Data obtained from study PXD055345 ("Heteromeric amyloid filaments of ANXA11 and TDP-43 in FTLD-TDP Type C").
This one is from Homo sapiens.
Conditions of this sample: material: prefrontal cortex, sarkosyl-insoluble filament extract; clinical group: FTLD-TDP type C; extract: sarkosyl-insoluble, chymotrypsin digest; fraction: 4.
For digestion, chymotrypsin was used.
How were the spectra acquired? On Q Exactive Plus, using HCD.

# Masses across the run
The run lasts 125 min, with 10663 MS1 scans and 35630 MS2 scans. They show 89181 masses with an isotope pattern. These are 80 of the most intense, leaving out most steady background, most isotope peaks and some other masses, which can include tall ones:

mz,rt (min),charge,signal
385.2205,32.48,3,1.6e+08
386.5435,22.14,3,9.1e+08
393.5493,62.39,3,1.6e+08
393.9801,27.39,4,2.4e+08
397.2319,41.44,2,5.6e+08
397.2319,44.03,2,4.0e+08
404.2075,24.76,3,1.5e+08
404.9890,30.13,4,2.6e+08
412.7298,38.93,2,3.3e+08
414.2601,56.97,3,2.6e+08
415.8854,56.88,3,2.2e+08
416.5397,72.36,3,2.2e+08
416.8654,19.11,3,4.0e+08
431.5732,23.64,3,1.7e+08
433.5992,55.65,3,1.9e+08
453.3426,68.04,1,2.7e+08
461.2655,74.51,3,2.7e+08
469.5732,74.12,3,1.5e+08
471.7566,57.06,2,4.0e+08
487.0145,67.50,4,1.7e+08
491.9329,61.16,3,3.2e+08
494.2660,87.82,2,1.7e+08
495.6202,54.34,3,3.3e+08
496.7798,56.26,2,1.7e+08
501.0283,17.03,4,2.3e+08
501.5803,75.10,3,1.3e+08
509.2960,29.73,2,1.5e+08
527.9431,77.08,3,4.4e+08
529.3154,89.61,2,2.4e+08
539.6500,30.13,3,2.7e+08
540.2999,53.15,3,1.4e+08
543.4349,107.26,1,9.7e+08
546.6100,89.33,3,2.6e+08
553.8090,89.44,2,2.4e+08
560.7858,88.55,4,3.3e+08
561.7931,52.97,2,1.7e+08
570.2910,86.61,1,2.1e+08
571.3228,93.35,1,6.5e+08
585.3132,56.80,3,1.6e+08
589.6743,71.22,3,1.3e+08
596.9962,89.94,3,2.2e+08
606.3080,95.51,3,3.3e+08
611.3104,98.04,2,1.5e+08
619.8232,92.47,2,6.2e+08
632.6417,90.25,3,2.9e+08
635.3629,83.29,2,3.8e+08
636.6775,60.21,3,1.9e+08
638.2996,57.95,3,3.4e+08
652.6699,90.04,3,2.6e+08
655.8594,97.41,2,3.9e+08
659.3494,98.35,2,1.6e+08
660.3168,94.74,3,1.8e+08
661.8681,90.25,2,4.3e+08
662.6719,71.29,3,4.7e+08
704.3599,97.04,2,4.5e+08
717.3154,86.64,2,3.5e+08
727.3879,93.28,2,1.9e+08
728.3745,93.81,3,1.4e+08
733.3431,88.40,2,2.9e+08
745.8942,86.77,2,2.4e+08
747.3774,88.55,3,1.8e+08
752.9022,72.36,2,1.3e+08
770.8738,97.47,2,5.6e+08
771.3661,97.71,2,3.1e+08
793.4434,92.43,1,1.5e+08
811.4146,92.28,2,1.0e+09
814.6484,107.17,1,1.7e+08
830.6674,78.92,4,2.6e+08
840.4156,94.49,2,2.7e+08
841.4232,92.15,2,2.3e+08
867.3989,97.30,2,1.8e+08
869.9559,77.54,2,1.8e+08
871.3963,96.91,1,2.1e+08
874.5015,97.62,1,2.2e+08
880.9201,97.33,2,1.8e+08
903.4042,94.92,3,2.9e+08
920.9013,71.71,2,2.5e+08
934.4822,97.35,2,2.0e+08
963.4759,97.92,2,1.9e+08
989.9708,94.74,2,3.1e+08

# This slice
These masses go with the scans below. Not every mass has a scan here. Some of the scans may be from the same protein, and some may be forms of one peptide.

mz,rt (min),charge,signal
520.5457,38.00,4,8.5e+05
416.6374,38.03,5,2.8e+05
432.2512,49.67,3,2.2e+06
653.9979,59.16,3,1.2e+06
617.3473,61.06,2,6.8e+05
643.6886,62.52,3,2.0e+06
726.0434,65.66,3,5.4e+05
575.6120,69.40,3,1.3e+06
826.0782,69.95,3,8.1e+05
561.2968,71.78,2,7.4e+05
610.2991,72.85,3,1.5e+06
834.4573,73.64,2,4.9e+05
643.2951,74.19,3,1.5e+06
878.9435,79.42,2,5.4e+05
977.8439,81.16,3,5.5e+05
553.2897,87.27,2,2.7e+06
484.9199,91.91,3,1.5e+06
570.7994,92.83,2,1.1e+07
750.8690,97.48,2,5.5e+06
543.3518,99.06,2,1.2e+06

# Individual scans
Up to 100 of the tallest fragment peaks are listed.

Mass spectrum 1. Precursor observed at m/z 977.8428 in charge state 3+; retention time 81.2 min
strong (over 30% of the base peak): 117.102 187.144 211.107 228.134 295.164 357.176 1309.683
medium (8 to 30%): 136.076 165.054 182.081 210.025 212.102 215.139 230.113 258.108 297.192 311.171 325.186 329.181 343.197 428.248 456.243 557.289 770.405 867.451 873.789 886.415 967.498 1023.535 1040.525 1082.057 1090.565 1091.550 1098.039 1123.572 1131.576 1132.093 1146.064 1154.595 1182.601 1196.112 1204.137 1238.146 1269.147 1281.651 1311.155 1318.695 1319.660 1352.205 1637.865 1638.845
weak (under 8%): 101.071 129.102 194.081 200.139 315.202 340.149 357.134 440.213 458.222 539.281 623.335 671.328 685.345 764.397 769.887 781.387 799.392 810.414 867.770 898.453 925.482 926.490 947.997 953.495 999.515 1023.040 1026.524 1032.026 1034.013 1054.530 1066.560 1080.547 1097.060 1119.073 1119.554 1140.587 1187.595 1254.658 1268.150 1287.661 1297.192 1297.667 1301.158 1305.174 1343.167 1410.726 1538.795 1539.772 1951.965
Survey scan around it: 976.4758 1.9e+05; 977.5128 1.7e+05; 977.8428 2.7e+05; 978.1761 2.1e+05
Matched peaks:
y1 +Y: 182.081
y2 +I: 295.164
y6: 623.335
y20++: 1023.040
y21++ +S: 1066.560
y22++ +N: 1123.572
y24++ +TQ: 1238.146
y25++ +V: 1287.661
y26++ +E: 1352.205
b2 +VQ: 228.134
b3 +E: 357.176
b4 +V: 456.243
b5 +T: 557.289
b6 +Q: 685.345
b7 +N: 799.392
b8 +S: 886.415
b10 +PA: 1054.530
b12 +AR: 1281.651
b15 +TGV: 1538.795
b15++: 769.887
b16 +V: 1637.865
b18++ +KE: 947.997
b20++ +GD: 1034.013
b21++ +Q: 1098.039
b22++ +I: 1154.595
b23++ +V: 1204.137
b25++ +GA: 1268.150
b26++ +T: 1318.695
b2-NH3: 211.107
b3-NH3: 340.149
b5-H2O: 539.281
b7-H2O: 781.387
b16-H2O++: 810.414
b19-H2O++: 967.498
b22-NH3++: 1146.064
b26-H2O++: 1309.683
a2: 200.139
a3: 329.181
a4: 428.248
int. TI-CO: 187.144
int. TQ-H2O: 212.102
int. TI: 215.139
int. TQ: 230.113
int. QE: 258.108
int. GATI: 343.197
int. QEVT: 458.222
Imm-Q: 101.071
Imm-Y: 136.076
y20++ M+1: 1023.535
Top hit: VQEVTQNSPAARTGVVKEGDQIVGATIY picked at isotope +1
Chance of being right: 99%

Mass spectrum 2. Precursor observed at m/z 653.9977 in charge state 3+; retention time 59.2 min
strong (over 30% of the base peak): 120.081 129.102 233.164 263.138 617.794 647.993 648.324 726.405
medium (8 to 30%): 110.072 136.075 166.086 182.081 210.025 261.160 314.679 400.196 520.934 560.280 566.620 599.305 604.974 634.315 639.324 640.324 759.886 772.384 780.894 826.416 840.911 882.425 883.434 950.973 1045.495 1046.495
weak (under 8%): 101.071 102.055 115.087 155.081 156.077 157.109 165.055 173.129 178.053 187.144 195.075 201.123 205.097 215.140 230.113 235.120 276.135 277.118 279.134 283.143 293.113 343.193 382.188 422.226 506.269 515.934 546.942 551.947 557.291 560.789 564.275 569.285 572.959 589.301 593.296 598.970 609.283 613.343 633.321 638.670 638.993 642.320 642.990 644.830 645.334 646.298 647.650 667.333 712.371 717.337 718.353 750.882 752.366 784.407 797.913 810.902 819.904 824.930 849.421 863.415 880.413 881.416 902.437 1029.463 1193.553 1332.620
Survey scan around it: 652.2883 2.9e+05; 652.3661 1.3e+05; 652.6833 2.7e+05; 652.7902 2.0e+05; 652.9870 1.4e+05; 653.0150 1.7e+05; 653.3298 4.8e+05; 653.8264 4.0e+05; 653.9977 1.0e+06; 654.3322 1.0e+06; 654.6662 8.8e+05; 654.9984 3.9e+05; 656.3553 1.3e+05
Matched peaks: -
Top hit: unidentified

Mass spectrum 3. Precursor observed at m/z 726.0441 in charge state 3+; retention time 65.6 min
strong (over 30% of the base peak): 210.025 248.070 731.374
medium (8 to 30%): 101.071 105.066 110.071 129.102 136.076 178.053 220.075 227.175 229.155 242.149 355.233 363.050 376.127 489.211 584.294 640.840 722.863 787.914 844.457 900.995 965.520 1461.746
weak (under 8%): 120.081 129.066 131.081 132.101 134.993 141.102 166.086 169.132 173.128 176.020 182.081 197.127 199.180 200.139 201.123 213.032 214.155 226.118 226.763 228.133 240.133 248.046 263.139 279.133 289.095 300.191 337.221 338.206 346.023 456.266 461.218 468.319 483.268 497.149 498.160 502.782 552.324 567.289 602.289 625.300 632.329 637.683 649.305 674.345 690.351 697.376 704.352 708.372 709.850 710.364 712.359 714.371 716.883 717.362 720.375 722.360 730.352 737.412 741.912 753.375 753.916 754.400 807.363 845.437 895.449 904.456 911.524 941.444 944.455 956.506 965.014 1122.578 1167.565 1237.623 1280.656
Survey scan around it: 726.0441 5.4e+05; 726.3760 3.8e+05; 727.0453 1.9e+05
Matched peaks:
y1 +Y: 182.081
y7: 895.449
y9 +QV: 1122.578
y12 +PQN: 1461.746
y12++: 731.374
y13++ +I: 787.914
y14++ +I: 844.457
y15++ +I: 900.995
y16++ +Q: 965.014
b2 +SC[Carbamidomethyl]: 248.070
b3 +Q: 376.127
b4 +I: 489.211
b5 +I: 602.289
y11-NH3++: 674.345
y12-H2O++: 722.360
y12-NH3++: 722.863
y16-NH3++: 956.506
b5-H2O: 584.294
b6-H2O: 697.376
a2: 220.075
a4: 461.218
parent-NH3+++: 720.375
int. II-CO: 199.180
int. QV-CO: 200.139
int. QI-CO: 214.155
int. PQ: 226.118
int. II: 227.175
int. QV: 228.133
int. QI: 242.149
int. C[Carbamidomethyl]Q: 289.095
int. QII: 355.233
int. QIII: 468.319
int. PQNQV: 567.289
Imm-Q: 101.071
Imm-Y: 136.076
Top hit: SC[Carbamidomethyl]QIIIPQNQVNRKSDIY
Chance of being right: 90%

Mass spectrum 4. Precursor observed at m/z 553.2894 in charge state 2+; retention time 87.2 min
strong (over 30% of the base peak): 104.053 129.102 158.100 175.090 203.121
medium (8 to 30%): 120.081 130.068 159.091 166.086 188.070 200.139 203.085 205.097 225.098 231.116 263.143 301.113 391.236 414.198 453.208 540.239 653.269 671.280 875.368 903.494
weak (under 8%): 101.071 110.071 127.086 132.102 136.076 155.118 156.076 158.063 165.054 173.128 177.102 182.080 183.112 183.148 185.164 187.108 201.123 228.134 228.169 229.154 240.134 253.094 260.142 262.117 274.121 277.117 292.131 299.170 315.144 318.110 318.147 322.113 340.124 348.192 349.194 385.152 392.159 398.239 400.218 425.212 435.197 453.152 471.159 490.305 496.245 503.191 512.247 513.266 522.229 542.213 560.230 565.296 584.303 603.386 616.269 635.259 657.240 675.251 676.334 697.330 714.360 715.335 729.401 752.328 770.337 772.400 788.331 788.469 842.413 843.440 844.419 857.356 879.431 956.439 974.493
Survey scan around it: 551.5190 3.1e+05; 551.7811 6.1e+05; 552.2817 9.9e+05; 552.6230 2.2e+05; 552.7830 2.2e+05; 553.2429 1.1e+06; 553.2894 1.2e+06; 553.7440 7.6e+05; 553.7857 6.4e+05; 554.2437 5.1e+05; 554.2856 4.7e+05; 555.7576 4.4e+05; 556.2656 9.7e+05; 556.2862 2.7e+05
Matched peaks:
y1 +L: 132.102
y2 +M: 263.143
y3 +K: 391.236
y4 +V: 490.305
y5 +L: 603.386
y7 +GQ: 788.469
y8 +N[Deamidated]: 903.494
b2 +MA: 203.085
b3 +N[Deamidated]: 318.110
b5 +GQ: 503.191
b6 +L: 616.269
b7 +V: 715.335
b8 +K: 843.440
b7-H2O: 697.330
a2: 175.090
int. GQL: 299.170
int. N[Deamidated]GQ: 301.113
int. GQLV: 398.239
int. N[Deamidated]GQL: 414.198
Imm-Q: 101.071
Imm-M: 104.053
Top hit: MAN[Deamidated]GQLVKML
Chance of being right: 95%

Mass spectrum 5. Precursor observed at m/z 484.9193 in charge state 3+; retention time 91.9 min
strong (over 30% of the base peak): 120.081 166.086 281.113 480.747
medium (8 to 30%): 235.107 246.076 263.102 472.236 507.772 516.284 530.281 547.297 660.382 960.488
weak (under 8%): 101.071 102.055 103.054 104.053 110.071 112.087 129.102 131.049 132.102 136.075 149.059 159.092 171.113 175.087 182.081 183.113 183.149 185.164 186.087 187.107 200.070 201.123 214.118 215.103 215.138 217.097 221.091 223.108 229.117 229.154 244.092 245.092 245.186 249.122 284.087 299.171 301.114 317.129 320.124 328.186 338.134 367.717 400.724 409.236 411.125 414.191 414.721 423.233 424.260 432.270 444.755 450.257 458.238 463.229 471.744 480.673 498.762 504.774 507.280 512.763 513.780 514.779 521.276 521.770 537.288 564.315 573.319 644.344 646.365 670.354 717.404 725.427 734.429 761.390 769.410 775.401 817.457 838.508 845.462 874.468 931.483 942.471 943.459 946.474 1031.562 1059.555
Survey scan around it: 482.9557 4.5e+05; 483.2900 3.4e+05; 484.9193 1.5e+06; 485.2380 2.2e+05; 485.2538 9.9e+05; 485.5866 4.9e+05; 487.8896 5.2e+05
Matched peaks:
y1 +F: 166.086
y2 +D: 281.113
b3 +RKF: 432.270
b4 +D: 547.297
b5 +L: 660.382
b6 +G: 717.404
b7 +Q: 845.462
b7++: 423.233
b8 +D: 960.488
b8++: 480.747
b9 +V: 1059.555
b9++: 530.281
y2-H2O: 263.102
b7-NH3++: 414.721
b8-H2O: 942.471
b8-NH3: 943.459
b8-H2O++: 471.744
b8-NH3++: 472.236
b9-H2O++: 521.276
b9-NH3++: 521.770
a9: 1031.562
int. LG: 171.113
int. GQ: 186.087
int. DV-CO: 187.107
int. DL-CO: 201.123
int. DV: 215.103
int. DL: 229.117
int. QD: 244.092
int. LGQ: 299.171
int. GQD: 301.114
int. DVI: 328.186
Imm-Q: 101.071
Imm-R-NH3: 112.087
Imm-F: 120.081
Top hit: RKFDLGQDVIDF
Chance of being right: 99%

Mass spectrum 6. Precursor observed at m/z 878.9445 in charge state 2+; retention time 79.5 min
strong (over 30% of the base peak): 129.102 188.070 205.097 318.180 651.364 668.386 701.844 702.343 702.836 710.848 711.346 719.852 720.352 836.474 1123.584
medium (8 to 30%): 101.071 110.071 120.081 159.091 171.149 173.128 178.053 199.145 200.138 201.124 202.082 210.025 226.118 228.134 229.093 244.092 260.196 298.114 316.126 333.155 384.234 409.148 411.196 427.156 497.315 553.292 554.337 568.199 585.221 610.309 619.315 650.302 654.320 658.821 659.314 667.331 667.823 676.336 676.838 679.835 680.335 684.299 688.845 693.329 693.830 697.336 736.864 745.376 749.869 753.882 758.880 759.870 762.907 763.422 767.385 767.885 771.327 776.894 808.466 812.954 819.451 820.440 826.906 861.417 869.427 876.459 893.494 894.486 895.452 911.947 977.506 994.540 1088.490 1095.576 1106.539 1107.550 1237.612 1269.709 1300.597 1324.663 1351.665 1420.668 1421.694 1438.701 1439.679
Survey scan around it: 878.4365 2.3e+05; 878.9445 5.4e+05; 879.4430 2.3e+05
Matched peaks:
y1 +W: 205.097
y2 +I: 318.180
y10: 1088.490
b2 +QV: 228.134
b3 +R: 384.234
b4 +L: 497.315
b5 +G: 554.337
b6 +N: 668.386
b8 +PA: 836.474
b9 +G: 893.494
b10 +T: 994.540
b11 +E: 1123.584
b12 +N: 1237.612
b12++: 619.315
b13 +N: 1351.665
b13++: 676.336
b14 +S: 1438.701
b14++: 719.852
b8-NH3: 819.451
b9-NH3: 876.459
b10-NH3: 977.506
b11-H2O++: 553.292
b12-H2O++: 610.309
b13-H2O++: 667.331
b13-NH3++: 667.823
b14-H2O++: 710.848
b14-NH3++: 711.346
b15-H2O++: 767.385
b15-NH3++: 767.885
a1: 101.071
a2: 200.138
parent-H2O++: 869.427
int. SI-CO: 173.128
int. SI: 201.124
int. NS: 202.082
int. PAG: 226.118
int. NN: 229.093
int. EN: 244.092
int. NNS-H2O: 298.114
int. NNS: 316.126
Imm-W: 159.091
b13++ M+1: 676.838
b14++ M+1: 720.352
Top hit: QVRLGNPAGTENNSIW picked at isotope +1
Chance of being right: 99%

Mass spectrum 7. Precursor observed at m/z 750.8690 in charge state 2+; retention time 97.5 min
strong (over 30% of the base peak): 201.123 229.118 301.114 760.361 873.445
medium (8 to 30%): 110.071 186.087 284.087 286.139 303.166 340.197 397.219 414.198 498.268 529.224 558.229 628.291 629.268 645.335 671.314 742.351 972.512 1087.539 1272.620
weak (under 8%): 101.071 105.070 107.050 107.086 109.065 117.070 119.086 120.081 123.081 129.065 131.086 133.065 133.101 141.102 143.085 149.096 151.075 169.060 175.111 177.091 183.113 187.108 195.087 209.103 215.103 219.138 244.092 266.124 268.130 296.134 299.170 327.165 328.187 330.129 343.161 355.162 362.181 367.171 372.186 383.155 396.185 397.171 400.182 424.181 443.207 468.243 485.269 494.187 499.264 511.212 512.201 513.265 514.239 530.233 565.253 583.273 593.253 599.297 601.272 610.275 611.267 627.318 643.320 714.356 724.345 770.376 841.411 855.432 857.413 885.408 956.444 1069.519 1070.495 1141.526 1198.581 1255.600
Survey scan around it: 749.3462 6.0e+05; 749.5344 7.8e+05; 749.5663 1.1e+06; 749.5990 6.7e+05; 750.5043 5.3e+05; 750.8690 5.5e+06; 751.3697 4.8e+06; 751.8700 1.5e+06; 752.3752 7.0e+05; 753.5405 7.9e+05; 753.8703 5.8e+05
Matched peaks:
y3 +HAL: 340.197
y4 +G: 397.219
y5 +T: 498.268
y6 +F: 645.335
y7 +D: 760.361
y8 +I: 873.445
y9 +V: 972.512
y10 +D: 1087.539
y12 +GQ: 1272.620
b2 +DL: 229.118
b3 +G: 286.139
b4 +Q: 414.198
b5 +D: 529.224
b6 +V: 628.291
y6-H2O: 627.318
y8-H2O: 855.432
y11-NH3: 1198.581
y11-H2O++: 599.297
y12-NH3: 1255.600
b3-H2O: 268.130
b4-H2O: 396.185
b4-NH3: 397.171
b5-H2O: 511.212
b5-NH3: 512.201
b6-NH3: 611.267
b7-NH3: 724.345
a2: 201.123
parent-NH3++: 742.351
int. GQ: 186.087
int. DV-CO: 187.108
int. GH: 195.087
int. HA: 209.103
int. DV: 215.103
int. QD: 244.092
int. GHA: 266.124
int. TGH: 296.134
int. LGQ: 299.170
int. GQD: 301.114
int. DVI: 328.187
int. QDV: 343.161
int. TGHA: 367.171
int. GQDV: 400.182
Imm-Q: 101.071
Imm-H: 110.071
Imm-F: 120.081
Top hit: DLGQDVIDFTGHAL
Chance of being right: 99%

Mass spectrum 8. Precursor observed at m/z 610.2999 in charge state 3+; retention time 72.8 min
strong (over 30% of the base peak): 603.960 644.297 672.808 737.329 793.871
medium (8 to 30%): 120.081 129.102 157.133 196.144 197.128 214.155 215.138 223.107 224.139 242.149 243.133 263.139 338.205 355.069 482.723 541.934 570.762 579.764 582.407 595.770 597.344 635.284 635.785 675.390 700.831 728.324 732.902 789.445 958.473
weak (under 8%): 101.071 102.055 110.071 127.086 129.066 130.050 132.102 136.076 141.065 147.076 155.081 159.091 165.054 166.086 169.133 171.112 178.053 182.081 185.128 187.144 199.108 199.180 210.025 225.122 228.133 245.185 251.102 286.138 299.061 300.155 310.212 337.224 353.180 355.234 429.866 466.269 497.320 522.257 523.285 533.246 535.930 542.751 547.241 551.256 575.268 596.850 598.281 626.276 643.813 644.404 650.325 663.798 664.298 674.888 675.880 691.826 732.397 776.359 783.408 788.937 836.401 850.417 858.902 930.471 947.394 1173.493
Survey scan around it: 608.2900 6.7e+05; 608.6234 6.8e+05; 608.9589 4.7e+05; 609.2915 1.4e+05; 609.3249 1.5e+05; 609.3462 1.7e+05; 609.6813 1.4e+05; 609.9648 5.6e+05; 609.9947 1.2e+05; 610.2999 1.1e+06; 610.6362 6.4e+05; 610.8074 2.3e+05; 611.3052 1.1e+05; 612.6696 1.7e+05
Matched peaks:
y4: 533.246
y8++: 482.723
y9++ +E: 547.241
y10++ +P: 595.770
y11++ +P: 644.297
y12++ +G: 672.808
y13++ +E: 737.329
y14++ +L: 793.871
y15++ +L: 850.417
b2 +QL: 242.149
b3 +L: 355.234
y11-NH3++: 635.785
y12-H2O++: 663.798
y12-NH3++: 664.298
y13-H2O++: 728.324
b2-H2O: 224.139
b2-NH3: 225.122
b3-H2O: 337.224
b3-NH3: 338.205
b4-H2O: 466.269
b5-H2O: 523.285
a1: 101.071
a2: 214.155
parent-H2O+++: 603.960
int. GP-CO: 127.086
int. GP: 155.081
int. LE-CO: 215.138
int. LE: 243.133
int. LEG: 300.155
Imm-E: 102.055
Imm-W: 159.091
Top hit: QLLEGPPESMGRGRDW picked at isotope +1
Chance of being right: 99%

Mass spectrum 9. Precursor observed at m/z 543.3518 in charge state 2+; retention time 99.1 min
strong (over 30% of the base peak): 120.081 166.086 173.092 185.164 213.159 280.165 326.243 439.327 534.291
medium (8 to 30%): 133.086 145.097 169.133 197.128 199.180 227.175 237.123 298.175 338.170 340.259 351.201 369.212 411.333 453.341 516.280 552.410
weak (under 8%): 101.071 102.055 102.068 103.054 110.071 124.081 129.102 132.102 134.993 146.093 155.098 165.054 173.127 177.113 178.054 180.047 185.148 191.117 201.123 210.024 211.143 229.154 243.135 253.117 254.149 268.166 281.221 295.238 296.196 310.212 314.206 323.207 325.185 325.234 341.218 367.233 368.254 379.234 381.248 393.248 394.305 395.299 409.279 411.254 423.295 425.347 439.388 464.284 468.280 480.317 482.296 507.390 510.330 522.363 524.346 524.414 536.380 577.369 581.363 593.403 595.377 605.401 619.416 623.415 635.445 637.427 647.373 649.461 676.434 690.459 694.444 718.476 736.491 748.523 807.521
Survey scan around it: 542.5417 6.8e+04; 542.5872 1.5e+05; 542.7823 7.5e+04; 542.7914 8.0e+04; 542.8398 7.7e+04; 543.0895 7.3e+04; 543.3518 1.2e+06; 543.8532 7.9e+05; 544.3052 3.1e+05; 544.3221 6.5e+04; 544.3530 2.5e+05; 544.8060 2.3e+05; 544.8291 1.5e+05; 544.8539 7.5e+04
Matched peaks:
y1 +F: 166.086
y2 +A: 237.123
y3 +T: 338.170
y5 +PV: 534.291
y6 +I: 647.373
b2 +VL: 213.159
b3 +L: 326.243
b4 +L: 439.327
b5 +I: 552.410
b6 +P: 649.461
y5-H2O: 516.280
a2: 185.164
a4: 411.333
a5: 524.414
int. TA-CO: 145.097
int. PV-CO: 169.133
int. TA: 173.092
int. VT-CO: 173.127
int. PV: 197.128
int. LL-CO: 199.180
int. VT: 201.123
int. IP: 211.143
int. LL: 227.175
int. PVT-H2O: 280.165
int. PVT: 298.175
int. IPV: 310.212
int. LLL: 340.259
int. PVTA: 369.212
int. LIPV: 423.295
int. LLLI: 453.341
Imm-F: 120.081
Top hit: VLLLIPVTAF
Chance of being right: 99%

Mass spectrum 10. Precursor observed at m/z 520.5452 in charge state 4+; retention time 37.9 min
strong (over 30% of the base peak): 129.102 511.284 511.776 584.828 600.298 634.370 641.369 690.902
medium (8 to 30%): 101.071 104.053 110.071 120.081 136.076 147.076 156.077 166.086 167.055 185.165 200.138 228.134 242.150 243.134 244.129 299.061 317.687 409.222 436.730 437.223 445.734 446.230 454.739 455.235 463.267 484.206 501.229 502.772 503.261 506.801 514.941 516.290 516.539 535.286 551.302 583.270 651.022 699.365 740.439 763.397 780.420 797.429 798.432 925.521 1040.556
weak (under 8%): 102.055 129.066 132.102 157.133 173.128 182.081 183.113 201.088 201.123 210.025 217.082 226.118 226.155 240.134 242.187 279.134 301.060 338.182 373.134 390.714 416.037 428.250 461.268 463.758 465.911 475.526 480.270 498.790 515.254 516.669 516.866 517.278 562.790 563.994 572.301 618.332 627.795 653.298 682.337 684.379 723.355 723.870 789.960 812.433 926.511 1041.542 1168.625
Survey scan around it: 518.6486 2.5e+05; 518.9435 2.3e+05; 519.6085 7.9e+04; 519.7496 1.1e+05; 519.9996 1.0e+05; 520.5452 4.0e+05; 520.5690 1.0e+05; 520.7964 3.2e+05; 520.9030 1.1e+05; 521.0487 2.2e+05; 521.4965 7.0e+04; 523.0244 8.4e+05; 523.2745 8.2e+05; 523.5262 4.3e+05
Matched peaks:
y1 +Y: 182.081
y2 +R: 338.182
y3 +A: 409.222
y5 +PK: 634.370
y5++: 317.687
y6 +Y: 797.429
y7 +K: 925.521
y7++: 463.267
y8 +D: 1040.556
y9++ +K: 584.828
y10++ +I: 641.369
y11++ +V: 690.902
y12++ +V: 740.439
y16+++: 651.022
b2 +KD: 244.129
b4 +EQ: 501.229
b5 +V: 600.298
b6 +V: 699.365
b7 +V: 798.432
b11+++: 428.250
y8-H2O++: 511.776
b2-H2O: 226.118
b4-NH3: 484.206
b5-NH3: 583.270
b6-NH3: 682.337
b7-H2O: 780.420
b7-H2O++: 390.714
a5: 572.301
parent-NH3++++: 516.290
int. KA: 200.138
int. PK: 226.155
int. QV: 228.134
int. IK: 242.187
int. DEQ: 373.134
int. KDKY: 535.286
Imm-Q: 101.071
Imm-E: 102.055
Imm-Y: 136.076
parent-NH3++++ M+1: 516.539
Top hit: KDEQVVVIKDKYPKARY
Chance of being right: 99%

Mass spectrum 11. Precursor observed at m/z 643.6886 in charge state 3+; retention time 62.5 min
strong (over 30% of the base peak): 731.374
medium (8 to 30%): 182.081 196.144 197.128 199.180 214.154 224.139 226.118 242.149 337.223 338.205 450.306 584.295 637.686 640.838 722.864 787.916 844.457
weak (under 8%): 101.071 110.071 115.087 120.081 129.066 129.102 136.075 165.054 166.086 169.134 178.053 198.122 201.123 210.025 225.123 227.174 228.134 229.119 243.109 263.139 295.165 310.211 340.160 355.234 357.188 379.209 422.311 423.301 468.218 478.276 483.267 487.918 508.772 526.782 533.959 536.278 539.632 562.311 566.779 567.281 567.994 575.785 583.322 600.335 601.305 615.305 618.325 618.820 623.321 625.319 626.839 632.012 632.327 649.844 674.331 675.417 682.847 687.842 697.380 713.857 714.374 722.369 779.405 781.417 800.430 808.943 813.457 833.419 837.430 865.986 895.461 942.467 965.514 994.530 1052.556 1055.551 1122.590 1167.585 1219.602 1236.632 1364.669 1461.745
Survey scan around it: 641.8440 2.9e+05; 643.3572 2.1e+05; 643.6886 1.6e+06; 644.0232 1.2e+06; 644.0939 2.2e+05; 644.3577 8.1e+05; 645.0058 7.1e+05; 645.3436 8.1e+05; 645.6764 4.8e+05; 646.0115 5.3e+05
Relative to scan 3, this peptide measures about 247.07 Da lighter. Shared peaks include that scan's y1, y7, y9, y12, y12++, y13++ and y14++. Shifted by that mass: scan 3's b4 to 242.149 (b2 here).
Matched peaks:
y1 +Y: 182.081
y2 +I: 295.165
y5 +KSD: 625.319
y6 +R: 781.417
y7 +N: 895.461
y8 +V: 994.530
y9 +Q: 1122.590
y10 +N: 1236.632
y10++: 618.820
y11++ +Q: 682.847
y12 +P: 1461.745
y12++: 731.374
y13++ +I: 787.916
y14++ +I: 844.457
b2 +QI: 242.149
b3 +I: 355.234
y10-NH3: 1219.602
y11-NH3++: 674.331
y12-H2O++: 722.369
y12-NH3++: 722.864
y13-NH3++: 779.405
b2-H2O: 224.139
b2-NH3: 225.123
b3-H2O: 337.223
b3-NH3: 338.205
b4-H2O: 450.306
b6-H2O: 675.417
b14-H2O++: 808.943
b15-NH3++: 865.986
a1: 101.071
a2: 214.154
parent-H2O+++: 637.686
int. PQ-CO: 198.122
int. II-CO: 199.180
int. DI-CO: 201.123
int. PQ: 226.118
int. II: 227.174
int. QV: 228.134
int. DI: 229.119
int. QN: 243.109
int. PQN: 340.160
int. PQNQ: 468.218
Imm-Y: 136.075
Top hit: QIIIPQNQVNRKSDIY
Chance of being right: 99%

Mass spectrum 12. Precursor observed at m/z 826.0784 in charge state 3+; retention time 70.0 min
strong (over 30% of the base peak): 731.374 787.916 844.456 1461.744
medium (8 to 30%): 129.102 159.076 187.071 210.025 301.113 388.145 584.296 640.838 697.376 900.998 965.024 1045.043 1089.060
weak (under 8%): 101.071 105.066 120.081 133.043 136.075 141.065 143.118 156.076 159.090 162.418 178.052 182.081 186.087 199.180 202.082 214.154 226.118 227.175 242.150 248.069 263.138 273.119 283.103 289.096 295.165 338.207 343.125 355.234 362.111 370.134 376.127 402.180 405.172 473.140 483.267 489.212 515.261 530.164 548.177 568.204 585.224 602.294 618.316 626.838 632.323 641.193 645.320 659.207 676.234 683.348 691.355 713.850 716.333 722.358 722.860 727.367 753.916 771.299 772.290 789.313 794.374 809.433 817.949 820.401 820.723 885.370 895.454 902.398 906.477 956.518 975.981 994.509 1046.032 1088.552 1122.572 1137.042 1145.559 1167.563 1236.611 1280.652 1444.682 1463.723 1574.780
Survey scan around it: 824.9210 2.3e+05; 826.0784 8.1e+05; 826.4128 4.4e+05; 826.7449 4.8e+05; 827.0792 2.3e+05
Relative to scan 3, the neutral mass is about 300.10 Da heavier. Recurring here: scan 3's y7, y9, y12, y12++, y13++, y14++, y15++ and y16++. Shifted by that mass: scan 3's b2 to 548.177 (b5 here), b3 to 676.234 (b6 here), b4 to 789.313 (b7 here), b5 to 902.398 (b8 here).
Matched peaks:
y1 +Y: 182.081
y2 +I: 295.165
y7: 895.454
y9 +QV: 1122.572
y10 +N: 1236.611
y12 +PQ: 1461.744
y12++: 731.374
y13++ +I: 787.916
y14++ +I: 844.456
y15++ +I: 900.998
y16++ +Q: 965.024
y17++ +C[Carbamidomethyl]: 1045.043
y18++ +S: 1088.552
b2 +DA: 187.071
b3 +N: 301.113
b4 +S: 388.145
b5 +C[Carbamidomethyl]: 548.177
b6 +Q: 676.234
b7 +I: 789.313
b8 +I: 902.398
y12-H2O++: 722.358
y12-NH3++: 722.860
y16-NH3++: 956.518
b3-H2O: 283.103
b4-H2O: 370.134
b5-H2O: 530.164
b6-NH3: 659.207
b7-H2O: 771.299
b7-NH3: 772.290
b8-NH3: 885.370
a2: 159.076
a3: 273.119
parent-NH3+++: 820.401
int. AN: 186.087
int. II-CO: 199.180
int. NS: 202.082
int. QI-CO: 214.154
int. PQ: 226.118
int. II: 227.175
int. QI: 242.150
int. SC[Carbamidomethyl]: 248.069
int. C[Carbamidomethyl]Q: 289.096
int. QII: 355.234
int. NSC[Carbamidomethyl]: 362.111
int. SC[Carbamidomethyl]Q: 376.127
int. C[Carbamidomethyl]QI: 402.180
int. SC[Carbamidomethyl]QI: 489.212
int. C[Carbamidomethyl]QII: 515.261
Imm-Q: 101.071
Imm-C(cam): 133.043
Imm-Y: 136.075
y18++ M+1: 1089.060
Top hit: DANSC[Carbamidomethyl]QIIIPQNQVNRKSDIY
Chance of being right: 99%

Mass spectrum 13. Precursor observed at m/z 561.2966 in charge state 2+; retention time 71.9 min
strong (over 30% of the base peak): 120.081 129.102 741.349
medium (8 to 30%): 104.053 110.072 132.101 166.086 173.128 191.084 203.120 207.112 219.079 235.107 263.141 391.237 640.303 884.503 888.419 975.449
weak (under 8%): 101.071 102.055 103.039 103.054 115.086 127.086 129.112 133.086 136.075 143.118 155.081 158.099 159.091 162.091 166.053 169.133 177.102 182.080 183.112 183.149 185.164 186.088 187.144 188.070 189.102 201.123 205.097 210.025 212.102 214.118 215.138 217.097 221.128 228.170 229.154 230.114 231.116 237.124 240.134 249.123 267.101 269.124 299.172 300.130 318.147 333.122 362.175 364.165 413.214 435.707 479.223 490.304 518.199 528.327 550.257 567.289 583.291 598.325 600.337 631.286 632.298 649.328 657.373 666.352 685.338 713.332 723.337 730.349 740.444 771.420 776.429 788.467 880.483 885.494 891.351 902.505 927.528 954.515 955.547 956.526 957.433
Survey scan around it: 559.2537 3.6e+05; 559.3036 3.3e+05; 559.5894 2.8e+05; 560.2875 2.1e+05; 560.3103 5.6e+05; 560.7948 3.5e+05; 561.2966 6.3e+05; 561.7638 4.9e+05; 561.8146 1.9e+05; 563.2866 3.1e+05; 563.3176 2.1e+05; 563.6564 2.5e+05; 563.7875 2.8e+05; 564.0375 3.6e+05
Matched peaks:
y1 +L: 132.101
y2 +M: 263.141
y3 +K: 391.237
y4 +V: 490.304
y7 +GQL: 788.467
y8 +N: 902.505
b2 +M[Oxidation]A: 219.079
b3 +N: 333.122
b5 +GQ: 518.199
b6 +L: 631.286
b7 +V: 730.349
y9-NH3: 956.526
b2-CH4SO: 155.081
b3-CH4SO: 269.124
b6-CH4SO: 567.289
b7-CH4SO: 666.352
b7-NH3: 713.332
a2: 191.084
Imm-Q: 101.071
Imm-M: 104.053
Top hit: M[Oxidation]ANGQLVKML picked at isotope +1
Chance of being right: 90%

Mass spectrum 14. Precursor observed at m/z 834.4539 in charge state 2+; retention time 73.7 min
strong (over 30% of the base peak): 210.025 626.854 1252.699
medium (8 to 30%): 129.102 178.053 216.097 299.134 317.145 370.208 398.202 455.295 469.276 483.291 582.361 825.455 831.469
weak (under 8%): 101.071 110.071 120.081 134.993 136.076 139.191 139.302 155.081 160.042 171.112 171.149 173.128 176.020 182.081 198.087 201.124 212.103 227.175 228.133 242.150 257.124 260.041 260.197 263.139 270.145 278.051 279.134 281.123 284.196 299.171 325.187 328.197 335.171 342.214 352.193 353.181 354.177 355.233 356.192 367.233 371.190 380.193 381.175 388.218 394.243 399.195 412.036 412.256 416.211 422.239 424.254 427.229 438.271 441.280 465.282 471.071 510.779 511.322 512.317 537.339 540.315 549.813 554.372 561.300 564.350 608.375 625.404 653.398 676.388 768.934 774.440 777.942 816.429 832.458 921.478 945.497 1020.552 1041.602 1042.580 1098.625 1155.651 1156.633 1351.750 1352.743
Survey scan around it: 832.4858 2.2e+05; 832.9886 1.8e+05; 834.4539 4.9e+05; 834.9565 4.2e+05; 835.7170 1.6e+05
Matched peaks:
y7: 774.440
y8 +G: 831.469
y10 +PI: 1041.602
y11 +G: 1098.625
y11++: 549.813
y12 +G: 1155.651
y13 +P: 1252.699
y13++: 626.854
y14++ +V: 676.388
b2 +QS: 216.097
b3 +T: 317.145
b4 +V: 416.211
b2-H2O: 198.087
b3-H2O: 299.134
b4-H2O: 398.202
a1: 101.071
a4: 388.218
parent-H2O++: 825.455
int. PG: 155.081
int. IG: 171.112
int. TV-CO: 173.128
int. TV: 201.124
int. PGG: 212.103
int. IGG: 228.133
int. GGPI: 325.187
int. IGGQ: 356.192
int. PGGPI: 422.239
Top hit: QSTVPGGPIGGQTRVTL
Chance of being right: 99%

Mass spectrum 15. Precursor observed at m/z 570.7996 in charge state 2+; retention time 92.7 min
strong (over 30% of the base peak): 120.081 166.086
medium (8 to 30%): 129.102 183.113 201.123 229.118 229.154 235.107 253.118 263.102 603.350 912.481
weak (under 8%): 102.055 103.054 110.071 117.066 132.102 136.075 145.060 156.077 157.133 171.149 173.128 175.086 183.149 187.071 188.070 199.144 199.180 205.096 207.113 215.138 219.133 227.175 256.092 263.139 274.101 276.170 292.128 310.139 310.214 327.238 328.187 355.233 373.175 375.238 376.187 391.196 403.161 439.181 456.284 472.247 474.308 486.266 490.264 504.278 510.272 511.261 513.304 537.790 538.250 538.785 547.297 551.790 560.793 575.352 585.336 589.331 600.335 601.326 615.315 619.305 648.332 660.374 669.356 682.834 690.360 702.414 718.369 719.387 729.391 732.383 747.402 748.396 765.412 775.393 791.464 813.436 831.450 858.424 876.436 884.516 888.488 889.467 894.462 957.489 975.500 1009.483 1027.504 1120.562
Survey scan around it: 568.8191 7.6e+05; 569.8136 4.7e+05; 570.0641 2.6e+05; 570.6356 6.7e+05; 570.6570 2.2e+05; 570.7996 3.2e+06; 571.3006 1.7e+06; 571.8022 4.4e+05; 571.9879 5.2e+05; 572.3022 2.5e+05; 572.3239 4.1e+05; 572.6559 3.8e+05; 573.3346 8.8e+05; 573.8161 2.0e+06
Matched peaks:
y1 +F: 166.086
y2 +S: 253.118
y3 +G: 310.139
y4 +E: 439.181
y5 +V: 538.250
y7 +KV: 765.412
y8 +F: 912.481
y9 +D: 1027.504
b2 +LD: 229.118
b3 +F: 376.187
b4 +K: 504.278
b5 +V: 603.350
b6 +V: 702.414
b7 +E: 831.450
b8 +G: 888.488
b9 +S: 975.500
y2-H2O: 235.107
y3-H2O: 292.128
y6-H2O: 619.305
y7-H2O: 747.402
y7-NH3: 748.396
y8-H2O: 894.462
y9-H2O: 1009.483
b4-H2O: 486.266
b5-H2O: 585.336
a2: 201.123
a5: 575.352
int. GS-CO: 117.066
int. GS: 145.060
int. VV-CO: 171.149
int. EG: 187.071
int. VV: 199.144
int. EGS-H2O: 256.092
int. DF: 263.102
int. EGS: 274.101
int. FK: 276.170
int. KVV: 327.238
int. VVE: 328.187
int. FKV: 375.238
int. DFK: 391.196
int. KVVE: 456.284
int. FKVV: 474.308
int. DFKV: 490.264
Imm-E: 102.055
Imm-F: 120.081
Top hit: LDFKVVEGSF
Chance of being right: 99%

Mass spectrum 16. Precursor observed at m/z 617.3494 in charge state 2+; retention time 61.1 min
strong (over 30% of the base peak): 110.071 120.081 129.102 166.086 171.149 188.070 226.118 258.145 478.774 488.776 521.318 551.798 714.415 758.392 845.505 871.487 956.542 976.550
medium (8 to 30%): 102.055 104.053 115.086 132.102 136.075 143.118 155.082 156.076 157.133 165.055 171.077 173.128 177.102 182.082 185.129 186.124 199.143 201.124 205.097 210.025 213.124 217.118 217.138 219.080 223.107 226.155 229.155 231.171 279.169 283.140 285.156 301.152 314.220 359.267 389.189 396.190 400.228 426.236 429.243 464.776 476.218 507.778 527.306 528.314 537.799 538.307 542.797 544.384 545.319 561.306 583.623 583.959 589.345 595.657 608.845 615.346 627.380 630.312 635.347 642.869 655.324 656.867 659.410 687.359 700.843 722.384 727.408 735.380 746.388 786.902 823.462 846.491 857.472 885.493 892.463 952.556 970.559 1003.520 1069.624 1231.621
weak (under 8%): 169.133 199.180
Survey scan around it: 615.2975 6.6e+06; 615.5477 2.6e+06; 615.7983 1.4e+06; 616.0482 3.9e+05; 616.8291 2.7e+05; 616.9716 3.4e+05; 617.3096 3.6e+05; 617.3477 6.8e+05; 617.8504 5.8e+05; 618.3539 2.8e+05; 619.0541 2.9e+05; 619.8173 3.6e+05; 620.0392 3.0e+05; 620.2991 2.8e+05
Matched peaks:
y1 +L: 132.102
y2 +V: 231.171
y3 +K: 359.267
y5 +GK: 544.384
y6 +N[Deamidated]: 659.410
y8 +SV: 845.505
y9 +M: 976.550
y9++: 488.776
y10++ +I: 545.319
b3 +SGI: 258.145
b4 +M: 389.189
b5 +S: 476.218
b10: 1003.520
b11++ +V: 551.798
b11-H2O++: 542.797
parent-NH3++: 608.845
int. N[Deamidated]GK: 301.152
int. GKK: 314.220
int. N[Deamidated]GKK: 429.243
Imm-M: 104.053
Top hit: SGIMSVN[Deamidated]GKKVL
Chance of being right: 99%

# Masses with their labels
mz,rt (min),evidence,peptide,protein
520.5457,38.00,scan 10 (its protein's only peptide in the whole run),KDEQVVVIKDKYPKARY,APTX (rests on one peptide)
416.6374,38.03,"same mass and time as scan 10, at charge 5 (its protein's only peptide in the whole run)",KDEQVVVIKDKYPKARY,APTX (rests on one peptide)
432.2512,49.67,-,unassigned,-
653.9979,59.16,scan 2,unassigned,-
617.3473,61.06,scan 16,SGIMSVN[Deamidated]GKKVL,GDI1 (or a close relative)
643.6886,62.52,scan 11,QIIIPQNQVNRKSDIY,GDI1 (or a close relative)
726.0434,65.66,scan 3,SC[Carbamidomethyl]QIIIPQNQVNRKSDIY,GDI1 (or a close relative)
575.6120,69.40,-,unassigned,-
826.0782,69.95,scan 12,DANSC[Carbamidomethyl]QIIIPQNQVNRKSDIY,GDI1 (or a close relative)
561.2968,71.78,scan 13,M[Oxidation]ANGQLVKML picked at isotope +1,GDI1 (or a close relative)
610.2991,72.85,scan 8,QLLEGPPESMGRGRDW picked at isotope +1,GDI1
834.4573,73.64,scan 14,QSTVPGGPIGGQTRVTL,SURF1
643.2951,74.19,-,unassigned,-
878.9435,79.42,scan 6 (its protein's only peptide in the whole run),QVRLGNPAGTENNSIW picked at isotope +1,TIAM2 (rests on one peptide)
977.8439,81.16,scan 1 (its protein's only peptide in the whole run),VQEVTQNSPAARTGVVKEGDQIVGATIY picked at isotope +1,AHNAK (rests on one peptide)
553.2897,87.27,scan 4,MAN[Deamidated]GQLVKML,GDI1 (or a close relative)
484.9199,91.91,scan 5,RKFDLGQDVIDF,GDI1
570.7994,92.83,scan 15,LDFKVVEGSF,GDI1
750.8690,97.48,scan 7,DLGQDVIDFTGHAL,GDI1 (or a close relative)
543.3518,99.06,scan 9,VLLLIPVTAF,SURF1

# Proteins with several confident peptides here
- Scans 3, 4, 5, 7, 8, 11, 12, 13, 15 and 16: 9 peptides of Rab GDP dissociation inhibitor alpha (GDI1, P31150). These scans cover residues 20-31, 57-72, 82-91, 100-109, 173-189 and 313-333 of its 447 residues. 6 of the peptides could also come from a close relative.
- Scans 9 and 14: 2 peptides of Surfeit locus protein 1 (SURF1, Q15526). These scans cover residues 65-74 and 251-267 of its 300 residues.